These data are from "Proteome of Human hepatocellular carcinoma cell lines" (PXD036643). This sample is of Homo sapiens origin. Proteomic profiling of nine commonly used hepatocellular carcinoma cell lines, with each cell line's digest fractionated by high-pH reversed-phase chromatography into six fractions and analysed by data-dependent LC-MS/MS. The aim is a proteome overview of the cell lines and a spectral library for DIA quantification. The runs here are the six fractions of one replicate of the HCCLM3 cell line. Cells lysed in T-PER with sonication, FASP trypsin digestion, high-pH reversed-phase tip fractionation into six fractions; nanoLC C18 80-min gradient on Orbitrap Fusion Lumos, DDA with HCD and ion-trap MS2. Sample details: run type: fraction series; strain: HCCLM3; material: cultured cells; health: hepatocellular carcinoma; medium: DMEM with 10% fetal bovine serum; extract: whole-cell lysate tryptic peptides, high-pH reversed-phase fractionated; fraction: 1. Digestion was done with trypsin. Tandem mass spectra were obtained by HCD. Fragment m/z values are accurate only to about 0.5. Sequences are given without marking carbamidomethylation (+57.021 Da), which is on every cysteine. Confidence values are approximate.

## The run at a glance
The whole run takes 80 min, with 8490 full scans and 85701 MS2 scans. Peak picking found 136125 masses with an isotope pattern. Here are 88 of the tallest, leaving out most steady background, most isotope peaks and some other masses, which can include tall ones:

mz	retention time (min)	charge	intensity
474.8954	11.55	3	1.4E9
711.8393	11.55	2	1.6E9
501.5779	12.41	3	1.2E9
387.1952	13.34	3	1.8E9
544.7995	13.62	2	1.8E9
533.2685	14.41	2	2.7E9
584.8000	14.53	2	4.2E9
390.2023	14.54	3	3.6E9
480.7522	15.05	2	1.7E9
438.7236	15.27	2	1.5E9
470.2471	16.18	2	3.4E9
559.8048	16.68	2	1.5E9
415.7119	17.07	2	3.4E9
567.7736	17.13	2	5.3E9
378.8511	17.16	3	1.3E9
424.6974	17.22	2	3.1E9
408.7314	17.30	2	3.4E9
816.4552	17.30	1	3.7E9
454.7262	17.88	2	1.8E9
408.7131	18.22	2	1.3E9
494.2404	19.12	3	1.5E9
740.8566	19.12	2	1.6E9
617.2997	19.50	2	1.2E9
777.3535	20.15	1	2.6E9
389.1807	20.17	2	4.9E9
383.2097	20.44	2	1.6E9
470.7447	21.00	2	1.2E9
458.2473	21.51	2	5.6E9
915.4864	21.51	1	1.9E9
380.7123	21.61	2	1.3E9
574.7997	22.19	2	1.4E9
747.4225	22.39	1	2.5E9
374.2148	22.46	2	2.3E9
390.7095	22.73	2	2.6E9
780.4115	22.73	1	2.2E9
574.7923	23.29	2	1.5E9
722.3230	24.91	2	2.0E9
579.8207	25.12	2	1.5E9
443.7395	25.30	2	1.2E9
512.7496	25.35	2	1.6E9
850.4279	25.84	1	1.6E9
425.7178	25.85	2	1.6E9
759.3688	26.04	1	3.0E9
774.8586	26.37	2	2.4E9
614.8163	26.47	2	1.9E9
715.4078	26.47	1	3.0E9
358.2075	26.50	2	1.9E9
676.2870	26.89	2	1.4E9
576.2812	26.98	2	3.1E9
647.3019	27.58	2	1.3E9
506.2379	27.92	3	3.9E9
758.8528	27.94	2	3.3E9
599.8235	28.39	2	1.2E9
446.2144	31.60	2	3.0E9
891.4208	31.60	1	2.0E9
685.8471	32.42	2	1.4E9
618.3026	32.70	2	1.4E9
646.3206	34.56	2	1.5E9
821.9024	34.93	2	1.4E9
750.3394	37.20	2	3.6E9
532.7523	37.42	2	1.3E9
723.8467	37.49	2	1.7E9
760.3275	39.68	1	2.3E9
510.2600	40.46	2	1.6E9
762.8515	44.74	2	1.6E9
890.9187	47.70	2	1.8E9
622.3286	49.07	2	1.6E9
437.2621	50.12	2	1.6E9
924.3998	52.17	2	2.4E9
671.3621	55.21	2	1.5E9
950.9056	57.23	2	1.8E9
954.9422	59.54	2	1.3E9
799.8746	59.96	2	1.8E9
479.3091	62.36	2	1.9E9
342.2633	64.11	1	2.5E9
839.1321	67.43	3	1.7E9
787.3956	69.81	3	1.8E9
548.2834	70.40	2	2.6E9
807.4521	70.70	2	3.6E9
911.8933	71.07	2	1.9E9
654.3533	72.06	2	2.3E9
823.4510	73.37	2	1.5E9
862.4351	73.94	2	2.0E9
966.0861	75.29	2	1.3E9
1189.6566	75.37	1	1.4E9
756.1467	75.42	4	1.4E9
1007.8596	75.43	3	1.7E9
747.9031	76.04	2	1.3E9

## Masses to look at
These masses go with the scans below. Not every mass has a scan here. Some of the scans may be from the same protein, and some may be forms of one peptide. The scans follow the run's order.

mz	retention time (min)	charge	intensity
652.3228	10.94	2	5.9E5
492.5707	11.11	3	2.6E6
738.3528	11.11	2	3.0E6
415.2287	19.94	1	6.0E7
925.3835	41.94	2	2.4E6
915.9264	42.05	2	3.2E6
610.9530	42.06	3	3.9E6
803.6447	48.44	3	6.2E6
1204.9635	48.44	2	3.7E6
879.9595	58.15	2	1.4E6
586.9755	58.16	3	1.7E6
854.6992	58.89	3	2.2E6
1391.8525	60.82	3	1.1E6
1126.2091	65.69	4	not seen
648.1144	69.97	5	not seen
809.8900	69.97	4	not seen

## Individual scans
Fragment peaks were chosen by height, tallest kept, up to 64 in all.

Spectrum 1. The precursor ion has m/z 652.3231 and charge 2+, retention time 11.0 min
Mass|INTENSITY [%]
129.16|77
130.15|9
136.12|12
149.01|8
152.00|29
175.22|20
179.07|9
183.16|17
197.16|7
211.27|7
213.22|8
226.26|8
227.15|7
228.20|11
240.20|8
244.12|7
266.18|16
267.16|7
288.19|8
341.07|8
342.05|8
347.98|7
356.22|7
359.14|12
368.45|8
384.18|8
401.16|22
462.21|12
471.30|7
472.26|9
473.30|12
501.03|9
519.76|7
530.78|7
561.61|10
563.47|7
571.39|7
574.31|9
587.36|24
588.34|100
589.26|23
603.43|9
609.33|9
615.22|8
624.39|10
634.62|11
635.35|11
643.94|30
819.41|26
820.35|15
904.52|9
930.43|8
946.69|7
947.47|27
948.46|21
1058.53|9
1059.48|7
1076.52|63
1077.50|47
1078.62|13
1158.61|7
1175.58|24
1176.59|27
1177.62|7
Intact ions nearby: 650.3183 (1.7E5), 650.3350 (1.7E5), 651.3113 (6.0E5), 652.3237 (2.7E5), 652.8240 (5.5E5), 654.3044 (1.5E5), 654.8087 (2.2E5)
Proposed sequence: KVEQNSRPVSC - 99%
Protein: Actin nucleation-promoting factor WASL (WASL, O00401)
Peak assignments:
- 179.07: y(1)
- 266.18: y(2)
- 462.21: y(4)
- 819.41: y(7)
- 947.47: y(8)
- 1076.52: y(9)
- 1175.58: y(10)
- 588.34: y(10)²⁺
- 228.20: b(2)
- 563.47: b(10)²⁺
- 930.43: y(8)-NH3
- 1058.53: y(9)-H2O
- 1158.61: y(10)-NH3
- 211.27: b(2)-NH3
- 571.39: a(5)
- 820.35: y(7) iso1
- 948.46: y(8) iso1
- 1077.50: y(9) iso1

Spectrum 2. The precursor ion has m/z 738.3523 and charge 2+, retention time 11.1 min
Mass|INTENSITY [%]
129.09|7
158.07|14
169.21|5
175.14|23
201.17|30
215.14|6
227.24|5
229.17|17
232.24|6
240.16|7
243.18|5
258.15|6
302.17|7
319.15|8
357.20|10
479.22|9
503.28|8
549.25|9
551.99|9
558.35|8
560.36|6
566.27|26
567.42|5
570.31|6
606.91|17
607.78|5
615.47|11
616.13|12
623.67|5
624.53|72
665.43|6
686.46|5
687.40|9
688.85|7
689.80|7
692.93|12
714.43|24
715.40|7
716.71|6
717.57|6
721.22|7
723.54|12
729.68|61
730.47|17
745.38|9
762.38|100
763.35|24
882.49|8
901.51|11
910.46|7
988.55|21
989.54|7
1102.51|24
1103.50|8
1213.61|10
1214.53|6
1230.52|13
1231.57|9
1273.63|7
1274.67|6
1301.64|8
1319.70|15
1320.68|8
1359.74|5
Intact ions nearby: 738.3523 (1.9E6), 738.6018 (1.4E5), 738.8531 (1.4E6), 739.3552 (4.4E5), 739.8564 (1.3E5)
Proposed sequence: VEQNSRPVSCSGR - 99%
Protein: Actin nucleation-promoting factor WASL (WASL, O00401)
Peak assignments:
- 175.14: y(1)
- 232.24: y(2)
- 319.15: y(3)
- 479.22: y(4)
- 566.27: y(5)
- 665.43: y(6)
- 762.38: y(7)
- 503.28: y(9)²⁺
- 560.36: y(10)²⁺
- 624.53: y(11)²⁺
- 688.85: y(12)²⁺
- 229.17: b(2)
- 357.20: b(3)
- 558.35: b(5)
- 714.43: b(6)
- 910.46: b(8)
- 1301.64: b(12)
- 158.07: y(1)-NH3
- 215.14: y(2)-NH3
- 302.17: y(3)-NH3
- 549.25: y(5)-NH3
- 745.38: y(7)-NH3
- 901.51: y(8)-NH3
- 988.55: y(9)-NH3
- 1102.51: y(10)-NH3
- 1230.52: y(11)-NH3
- 615.47: y(11)-H2O²⁺
- 1359.74: y(12)-NH3
- 201.17: a(2)
- 686.46: a(6)
- 882.49: a(8)
- 1273.63: a(12)
- 729.68: precursor-H2O²⁺
- 567.42: y(5) iso1
- 715.40: b(6) iso1
- 763.35: y(7) iso1
- 989.54: y(9)-NH3 iso1
- 1103.50: y(10)-NH3 iso1
- 1231.57: y(11)-NH3 iso1

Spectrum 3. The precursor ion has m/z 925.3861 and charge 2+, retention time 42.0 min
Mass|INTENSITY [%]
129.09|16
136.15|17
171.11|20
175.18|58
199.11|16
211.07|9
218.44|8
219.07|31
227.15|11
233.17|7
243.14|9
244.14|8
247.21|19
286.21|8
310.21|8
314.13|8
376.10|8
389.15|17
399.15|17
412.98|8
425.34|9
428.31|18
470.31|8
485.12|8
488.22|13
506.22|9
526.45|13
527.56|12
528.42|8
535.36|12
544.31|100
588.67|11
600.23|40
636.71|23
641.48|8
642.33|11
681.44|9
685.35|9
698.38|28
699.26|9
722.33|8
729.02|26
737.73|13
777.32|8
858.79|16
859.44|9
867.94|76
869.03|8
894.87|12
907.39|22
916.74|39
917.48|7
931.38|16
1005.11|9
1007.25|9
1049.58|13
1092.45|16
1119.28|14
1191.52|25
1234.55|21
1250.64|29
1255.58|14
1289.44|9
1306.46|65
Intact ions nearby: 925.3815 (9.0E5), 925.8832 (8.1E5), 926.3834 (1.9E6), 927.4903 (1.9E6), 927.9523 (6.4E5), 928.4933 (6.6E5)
Proposed sequence: no confident match

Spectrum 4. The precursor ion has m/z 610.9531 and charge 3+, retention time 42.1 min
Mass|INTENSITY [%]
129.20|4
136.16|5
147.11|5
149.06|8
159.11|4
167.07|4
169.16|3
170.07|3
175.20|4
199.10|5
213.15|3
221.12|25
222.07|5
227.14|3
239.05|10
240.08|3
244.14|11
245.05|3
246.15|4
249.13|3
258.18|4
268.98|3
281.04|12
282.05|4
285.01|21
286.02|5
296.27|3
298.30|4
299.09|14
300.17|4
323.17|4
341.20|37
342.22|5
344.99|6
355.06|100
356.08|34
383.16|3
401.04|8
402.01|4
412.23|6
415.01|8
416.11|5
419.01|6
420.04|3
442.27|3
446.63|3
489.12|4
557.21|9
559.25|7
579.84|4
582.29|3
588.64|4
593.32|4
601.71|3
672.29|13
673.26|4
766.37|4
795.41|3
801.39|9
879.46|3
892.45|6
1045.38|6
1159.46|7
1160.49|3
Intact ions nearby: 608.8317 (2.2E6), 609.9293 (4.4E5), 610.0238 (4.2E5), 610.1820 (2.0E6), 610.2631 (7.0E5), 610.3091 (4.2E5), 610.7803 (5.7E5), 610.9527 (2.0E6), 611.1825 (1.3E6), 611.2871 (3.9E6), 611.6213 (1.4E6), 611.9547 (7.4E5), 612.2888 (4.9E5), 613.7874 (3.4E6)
Proposed sequence: RTPSDDEEDNLFAPPK - 98%
Protein: WASH complex subunit 2A (WASHC2A, Q641Q2) (or a close relative)
Peak assignments:
- 147.11: y(1)
- 244.14: y(2)
- 341.20: y(3)
- 412.23: y(4)
- 559.25: y(5)
- 258.18: b(2)
- 355.06: b(3)
- 557.21: b(5)
- 801.39: b(7)
- 1045.38: b(9)
- 227.14: y(2)-NH3
- 323.17: y(3)-H2O
- 672.29: b(6) or y(6)
- 356.08: b(3) iso1

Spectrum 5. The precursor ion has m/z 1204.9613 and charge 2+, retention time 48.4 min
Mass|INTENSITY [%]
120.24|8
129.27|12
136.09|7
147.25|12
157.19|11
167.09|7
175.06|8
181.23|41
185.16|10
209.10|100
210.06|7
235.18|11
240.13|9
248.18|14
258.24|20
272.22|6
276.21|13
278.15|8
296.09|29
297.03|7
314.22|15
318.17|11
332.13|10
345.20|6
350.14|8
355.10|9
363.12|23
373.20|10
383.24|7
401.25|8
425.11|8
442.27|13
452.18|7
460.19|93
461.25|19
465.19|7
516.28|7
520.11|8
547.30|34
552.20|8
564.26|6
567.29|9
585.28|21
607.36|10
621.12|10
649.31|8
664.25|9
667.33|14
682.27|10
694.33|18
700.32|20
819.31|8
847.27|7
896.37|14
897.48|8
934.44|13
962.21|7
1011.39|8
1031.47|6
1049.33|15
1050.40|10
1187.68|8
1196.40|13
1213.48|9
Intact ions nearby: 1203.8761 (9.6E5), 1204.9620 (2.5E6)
Proposed sequence: HASSSDDFSDFSDDSDFSPSEK - 99%
Protein: Zinc finger CCCH domain-containing protein 4 (ZC3H4, Q9UPT8)
Peak assignments:
- 276.21: y(2)
- 363.12: y(3)
- 460.19: y(4)
- 547.30: y(5)
- 694.33: y(6)
- 896.37: y(8)
- 1011.39: y(9)
- 1213.48: y(11)
- 607.36: y(11)²⁺
- 209.10: b(2)
- 296.09: b(3)
- 383.24: b(4)
- 585.28: b(6)
- 700.32: b(7)
- 847.27: b(8)
- 934.44: b(9)
- 1049.33: b(10)
- 1196.40: b(11)
- 345.20: y(3)-H2O
- 278.15: b(3)-H2O
- 452.18: b(5)-H2O
- 567.29: b(6)-H2O
- 682.27: b(7)-H2O
- 1031.47: b(10)-H2O
- 181.23: a(2)
- 355.10: a(4)
- 819.31: a(8)
- 442.27: a(5) or y(4)-H2O
- 120.24: immonium F
- 461.25: y(4) iso1
- 897.48: y(8) iso1
- 1050.40: b(10) iso1

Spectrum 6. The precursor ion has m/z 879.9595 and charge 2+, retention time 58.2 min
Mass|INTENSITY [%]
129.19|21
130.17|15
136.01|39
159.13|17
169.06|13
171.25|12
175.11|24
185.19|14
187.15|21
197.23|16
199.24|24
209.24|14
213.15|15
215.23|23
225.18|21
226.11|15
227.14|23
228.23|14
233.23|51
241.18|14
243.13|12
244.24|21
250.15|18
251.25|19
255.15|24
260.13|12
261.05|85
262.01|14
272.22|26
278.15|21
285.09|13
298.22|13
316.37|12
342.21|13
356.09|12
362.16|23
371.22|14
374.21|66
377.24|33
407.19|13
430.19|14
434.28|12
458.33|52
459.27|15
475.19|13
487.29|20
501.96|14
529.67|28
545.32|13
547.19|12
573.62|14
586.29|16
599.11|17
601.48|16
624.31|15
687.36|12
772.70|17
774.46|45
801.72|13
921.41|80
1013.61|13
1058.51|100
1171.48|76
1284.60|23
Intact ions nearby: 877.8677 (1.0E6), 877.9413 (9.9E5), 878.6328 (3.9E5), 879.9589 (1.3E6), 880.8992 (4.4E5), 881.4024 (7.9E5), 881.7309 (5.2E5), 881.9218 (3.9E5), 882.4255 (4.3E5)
Proposed sequence: ITPYLLHFSNDSVPR - 99%
Protein: Phosphoinositide 3-kinase regulatory subunit 4 (PIK3R4, Q99570)
Peak assignments:
- 175.11: y(1)
- 272.22: y(2)
- 371.22: y(3)
- 458.33: y(4)
- 687.36: y(6)
- 774.46: y(7)
- 921.41: y(8)
- 1058.51: y(9)
- 1171.48: y(10)
- 586.29: y(10)²⁺
- 215.23: b(2)
- 475.19: b(4)
- 255.15: y(2)-NH3
- 197.23: b(2)-H2O
- 187.15: a(2)
- 1284.60: y(11) or b(11)-NH3
- 136.01: immonium Y
- 459.27: y(4) iso1

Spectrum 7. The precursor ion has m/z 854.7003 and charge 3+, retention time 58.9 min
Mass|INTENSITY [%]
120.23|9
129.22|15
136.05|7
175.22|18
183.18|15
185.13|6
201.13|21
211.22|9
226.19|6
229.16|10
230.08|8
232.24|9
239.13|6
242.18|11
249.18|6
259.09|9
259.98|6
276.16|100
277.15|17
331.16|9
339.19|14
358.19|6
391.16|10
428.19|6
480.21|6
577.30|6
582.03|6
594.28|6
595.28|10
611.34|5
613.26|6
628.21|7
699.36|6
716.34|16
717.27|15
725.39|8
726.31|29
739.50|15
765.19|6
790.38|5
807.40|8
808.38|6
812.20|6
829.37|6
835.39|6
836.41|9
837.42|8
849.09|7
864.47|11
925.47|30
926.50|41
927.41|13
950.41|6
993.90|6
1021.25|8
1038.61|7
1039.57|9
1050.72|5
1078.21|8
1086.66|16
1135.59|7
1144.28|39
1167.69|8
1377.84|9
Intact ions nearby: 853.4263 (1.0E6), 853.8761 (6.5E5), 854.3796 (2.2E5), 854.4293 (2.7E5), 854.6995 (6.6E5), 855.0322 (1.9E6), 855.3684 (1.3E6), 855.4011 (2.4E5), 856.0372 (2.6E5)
Proposed sequence: EVFEFRPELVNDDDEEADDTR with a sodium ion in place of a proton (+21.982 Da); the site is not settled - 90%
Protein: Zinc finger CCCH domain-containing protein 15 (ZC3H15, Q8WU90)
Peak assignments:
- 175.22: y(1)
- 276.16: y(2)
- 391.16: y(3)
- 577.30: y(5)
- 835.39: y(7)
- 950.41: y(8)
- 829.37: y(14)²⁺
- 1167.69: y(19)²⁺
- 229.16: b(2)
- 864.47: b(14)²⁺
- 1086.66: b(18)²⁺
- 1144.28: b(19)²⁺
- 259.09: y(2)-NH3
- 699.36: y(12)-H2O²⁺
- 211.22: b(2)-H2O
- 358.19: b(3)-H2O
- 790.38: b(6)-H2O
- 201.13: a(2)
- 120.23: immonium F

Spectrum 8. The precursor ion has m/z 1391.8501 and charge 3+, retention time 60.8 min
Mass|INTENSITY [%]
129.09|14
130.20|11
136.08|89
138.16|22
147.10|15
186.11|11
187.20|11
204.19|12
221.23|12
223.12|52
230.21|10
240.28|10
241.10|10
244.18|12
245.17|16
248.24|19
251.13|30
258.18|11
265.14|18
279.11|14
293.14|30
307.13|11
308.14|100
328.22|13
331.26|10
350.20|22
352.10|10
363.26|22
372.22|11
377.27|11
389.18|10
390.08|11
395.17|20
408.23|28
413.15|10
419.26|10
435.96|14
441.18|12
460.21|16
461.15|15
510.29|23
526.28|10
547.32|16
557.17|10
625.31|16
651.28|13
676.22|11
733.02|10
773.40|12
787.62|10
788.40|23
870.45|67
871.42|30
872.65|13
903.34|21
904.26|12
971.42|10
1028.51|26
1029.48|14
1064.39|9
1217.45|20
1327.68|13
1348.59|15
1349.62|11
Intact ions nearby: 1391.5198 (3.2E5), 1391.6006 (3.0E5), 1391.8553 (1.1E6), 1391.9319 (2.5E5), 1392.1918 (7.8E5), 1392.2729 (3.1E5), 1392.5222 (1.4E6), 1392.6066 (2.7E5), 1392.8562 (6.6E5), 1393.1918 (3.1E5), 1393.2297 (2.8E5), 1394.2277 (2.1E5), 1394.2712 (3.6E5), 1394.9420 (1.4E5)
Proposed sequence: SYGMYEDYENEQYGEYEGDEEEDMGKEDYDDFTK with an M+1 precursor - 85%
Protein: Zinc finger CCCH domain-containing protein 4 (ZC3H4, Q9UPT8)
Peak assignments:
- 147.10: y(1)
- 248.24: y(2)
- 395.17: y(3)
- 510.29: y(4)
- 625.31: y(5)
- 788.40: y(6)
- 903.34: y(7)
- 1348.59: y(11)
- 251.13: b(2)
- 308.14: b(3)
- 129.09: y(1)-H2O
- 230.21: y(2)-H2O
- 377.27: y(3)-H2O
- 223.12: a(2)
- 1217.45: y(10) or b(20)-H2O²⁺
- 136.08: immonium Y
- 904.26: y(7) iso1
- 1349.62: y(11) iso1

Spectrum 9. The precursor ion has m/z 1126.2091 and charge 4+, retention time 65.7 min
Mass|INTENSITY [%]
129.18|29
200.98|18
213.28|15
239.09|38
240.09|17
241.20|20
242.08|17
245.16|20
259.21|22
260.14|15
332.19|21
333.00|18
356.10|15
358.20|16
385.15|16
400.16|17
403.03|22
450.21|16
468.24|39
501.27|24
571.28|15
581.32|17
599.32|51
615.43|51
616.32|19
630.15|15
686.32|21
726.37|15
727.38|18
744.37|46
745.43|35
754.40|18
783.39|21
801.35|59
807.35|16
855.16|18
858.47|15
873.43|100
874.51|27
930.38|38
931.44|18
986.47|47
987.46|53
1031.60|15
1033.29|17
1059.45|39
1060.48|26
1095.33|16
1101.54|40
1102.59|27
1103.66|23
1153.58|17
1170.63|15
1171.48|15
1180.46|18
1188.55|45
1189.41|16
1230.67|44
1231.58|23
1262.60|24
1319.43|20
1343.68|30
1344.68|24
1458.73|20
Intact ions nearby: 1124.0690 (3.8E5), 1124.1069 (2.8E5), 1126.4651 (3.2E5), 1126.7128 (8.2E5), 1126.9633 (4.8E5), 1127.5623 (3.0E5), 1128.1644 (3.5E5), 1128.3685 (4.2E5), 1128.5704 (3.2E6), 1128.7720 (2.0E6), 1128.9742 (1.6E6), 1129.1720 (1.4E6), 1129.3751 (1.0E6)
Proposed sequence: HTTQMSDEEEDDDGCDLFADSEKEEEDIEDIEENTRPK with an M+1 precursor - 99%
Protein: WASH complex subunit 2A (WASHC2A, Q641Q2) (or a close relative)
Peak assignments:
- 400.16: y(3)
- 501.27: y(4)
- 615.43: y(5)
- 744.37: y(6)
- 873.43: y(7)
- 986.47: y(8)
- 1101.54: y(9)
- 1230.67: y(10)
- 1343.68: y(11)
- 1458.73: y(12)
- 987.46: y(16)²⁺
- 239.09: b(2)
- 468.24: b(4)
- 599.32: b(5)
- 686.32: b(6)
- 801.35: b(7)
- 930.38: b(8)
- 1059.45: b(9)
- 129.18: y(1)-H2O
- 726.37: y(6)-H2O
- 727.38: y(6)-NH3
- 450.21: b(4)-H2O
- 581.32: b(5)-H2O
- 783.39: b(7)-H2O
- 1171.48: b(10)-NH3
- 571.28: a(5)
- 1188.55: y(20)²⁺ or b(10)
- 616.32: y(5) iso1
- 874.51: y(7) iso1
- 931.44: b(8) iso1
- 1060.48: b(9) iso1
- 1102.59: y(9) iso1
- 1231.58: y(10) iso1
- 1344.68: y(11) iso1

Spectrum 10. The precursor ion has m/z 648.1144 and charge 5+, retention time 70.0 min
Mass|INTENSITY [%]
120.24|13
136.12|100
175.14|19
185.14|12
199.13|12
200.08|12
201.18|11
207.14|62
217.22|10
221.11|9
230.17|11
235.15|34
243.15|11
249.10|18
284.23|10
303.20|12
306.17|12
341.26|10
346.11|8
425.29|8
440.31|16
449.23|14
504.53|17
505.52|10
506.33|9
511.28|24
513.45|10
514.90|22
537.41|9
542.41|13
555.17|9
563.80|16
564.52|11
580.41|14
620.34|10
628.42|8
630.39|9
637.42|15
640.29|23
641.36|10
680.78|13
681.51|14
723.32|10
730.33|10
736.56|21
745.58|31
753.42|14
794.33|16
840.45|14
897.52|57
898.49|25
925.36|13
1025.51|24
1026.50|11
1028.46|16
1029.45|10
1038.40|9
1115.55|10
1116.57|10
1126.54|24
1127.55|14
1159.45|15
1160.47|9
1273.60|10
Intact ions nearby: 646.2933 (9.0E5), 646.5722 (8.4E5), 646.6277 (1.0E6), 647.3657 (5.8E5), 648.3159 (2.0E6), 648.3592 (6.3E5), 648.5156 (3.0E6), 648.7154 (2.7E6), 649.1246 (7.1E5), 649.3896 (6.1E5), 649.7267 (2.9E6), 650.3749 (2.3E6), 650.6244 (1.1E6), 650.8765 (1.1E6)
Proposed sequence: AYAANSHQGQMLAQYIESFTQGSIEAHKR - 99%
Protein: Dipeptidyl peptidase 3 (DPP3, Q9NY33)
Peak assignments:
- 175.14: y(1)
- 303.20: y(2)
- 440.31: y(3)
- 511.28: y(4)
- 640.29: y(5)
- 753.42: y(6)
- 840.45: y(7)
- 897.52: y(8)
- 449.23: y(8)²⁺
- 1025.51: y(9)
- 513.45: y(9)²⁺
- 1126.54: y(10)
- 563.80: y(10)²⁺
- 1273.60: y(11)
- 745.58: y(13)²⁺
- 235.15: b(2)
- 306.17: b(3)
- 1028.46: b(10)
- 514.90: b(10)²⁺
- 1159.45: b(11)
- 580.41: b(11)²⁺
- 736.56: b(14)²⁺
- 207.14: a(2)
- 136.12: immonium Y
- 641.36: y(5) iso1
- 898.49: y(8) iso1
- 1026.50: y(9) iso1
- 1029.45: b(10) iso1
- 1127.55: y(10) iso1
- 1160.47: b(11) iso1

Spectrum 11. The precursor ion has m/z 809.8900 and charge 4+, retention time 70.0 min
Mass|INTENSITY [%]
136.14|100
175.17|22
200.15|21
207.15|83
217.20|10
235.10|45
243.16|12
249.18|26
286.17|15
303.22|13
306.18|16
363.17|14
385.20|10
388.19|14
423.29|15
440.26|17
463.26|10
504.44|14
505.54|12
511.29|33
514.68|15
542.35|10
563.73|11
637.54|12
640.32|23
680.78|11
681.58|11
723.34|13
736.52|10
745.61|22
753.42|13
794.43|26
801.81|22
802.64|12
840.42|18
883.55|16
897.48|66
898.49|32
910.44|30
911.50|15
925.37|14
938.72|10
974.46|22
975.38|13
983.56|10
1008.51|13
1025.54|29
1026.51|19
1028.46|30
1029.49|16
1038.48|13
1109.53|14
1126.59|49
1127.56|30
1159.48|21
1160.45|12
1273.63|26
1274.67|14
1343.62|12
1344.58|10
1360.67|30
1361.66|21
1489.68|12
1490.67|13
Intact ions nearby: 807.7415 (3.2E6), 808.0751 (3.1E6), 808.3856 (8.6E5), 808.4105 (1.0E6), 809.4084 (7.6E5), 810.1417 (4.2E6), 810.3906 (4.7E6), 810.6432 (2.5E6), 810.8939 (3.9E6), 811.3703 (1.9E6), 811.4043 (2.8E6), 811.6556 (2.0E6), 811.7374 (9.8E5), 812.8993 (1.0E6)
Same neutral mass as scan 10, at another charge and at about the same time. The peaks in common include that scan's y(5), y(6), y(7), y(8), y(9), y(10), y(11) and y(13)²⁺.
Proposed sequence: AYAANSHQGQMLAQYIESFTQGSIEAHKR - 99%
Protein: Dipeptidyl peptidase 3 (DPP3, Q9NY33)
Peak assignments:
- 175.17: y(1)
- 303.22: y(2)
- 440.26: y(3)
- 511.29: y(4)
- 640.32: y(5)
- 753.42: y(6)
- 840.42: y(7)
- 897.48: y(8)
- 1025.54: y(9)
- 1126.59: y(10)
- 1273.63: y(11)
- 637.54: y(11)²⁺
- 1360.67: y(12)
- 1489.68: y(13)
- 745.61: y(13)²⁺
- 801.81: y(14)²⁺
- 883.55: y(15)²⁺
- 235.10: b(2)
- 306.18: b(3)
- 1028.46: b(10)
- 514.68: b(10)²⁺
- 1159.48: b(11)
- 1343.62: b(13)
- 736.52: b(14)²⁺
- 286.17: y(2)-NH3
- 1008.51: y(9)-NH3
- 1109.53: y(10)-NH3
- 207.15: a(2)
- 463.26: a(5)
- 136.14: immonium Y
- 898.49: y(8) iso1
- 1026.51: y(9) iso1
- 1029.49: b(10) iso1
- 1127.56: y(10) iso1
- 1160.45: b(11) iso1
- 1274.67: y(11) iso1
- 1344.58: b(13) iso1
- 1361.66: y(12) iso1
- 1490.67: y(13) iso1

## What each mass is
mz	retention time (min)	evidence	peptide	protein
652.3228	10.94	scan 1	KVEQNSRPVSC	WASL
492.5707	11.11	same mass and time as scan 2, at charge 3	VEQNSRPVSCSGR	WASL
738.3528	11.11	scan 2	VEQNSRPVSCSGR	WASL
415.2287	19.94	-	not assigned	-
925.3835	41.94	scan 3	not assigned	-
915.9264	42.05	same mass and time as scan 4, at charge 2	RTPSDDEEDNLFAPPK	WASHC2A (or a close relative)
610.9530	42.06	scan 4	RTPSDDEEDNLFAPPK	WASHC2A (or a close relative)
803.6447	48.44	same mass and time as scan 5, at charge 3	HASSSDDFSDFSDDSDFSPSEK	ZC3H4
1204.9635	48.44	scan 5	HASSSDDFSDFSDDSDFSPSEK	ZC3H4
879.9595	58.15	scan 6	ITPYLLHFSNDSVPR	PIK3R4
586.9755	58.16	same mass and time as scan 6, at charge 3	ITPYLLHFSNDSVPR	PIK3R4
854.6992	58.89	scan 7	EVFEFRPELVNDDDEEADDTR and a sodium ion in place of a proton (+21.982 Da), position not fixed by the fragments	ZC3H15
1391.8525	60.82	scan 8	SYGMYEDYENEQYGEYEGDEEEDMGKEDYDDFTK with an M+1 precursor	ZC3H4
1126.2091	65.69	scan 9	HTTQMSDEEEDDDGCDLFADSEKEEEDIEDIEENTRPK with an M+1 precursor	WASHC2A (or a close relative)
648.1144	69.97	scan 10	AYAANSHQGQMLAQYIESFTQGSIEAHKR	DPP3
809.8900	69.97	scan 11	AYAANSHQGQMLAQYIESFTQGSIEAHKR	DPP3

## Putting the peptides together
- Scans 1 and 2: 2 peptides of Actin nucleation-promoting factor WASL (WASL, O00401). These scans cover residues 421-434 of its 505 residues.
- Scans 4 and 9: 2 peptides of WASH complex subunit 2A (WASHC2A, Q641Q2). These scans cover residues 245-282 and 330-345 of its 1341 residues. Each could also come from a close relative.
- Scans 5 and 8: 2 peptides of Zinc finger CCCH domain-containing protein 4 (ZC3H4, Q9UPT8). These scans cover residues 129-150 and 189-222 of its 1303 residues.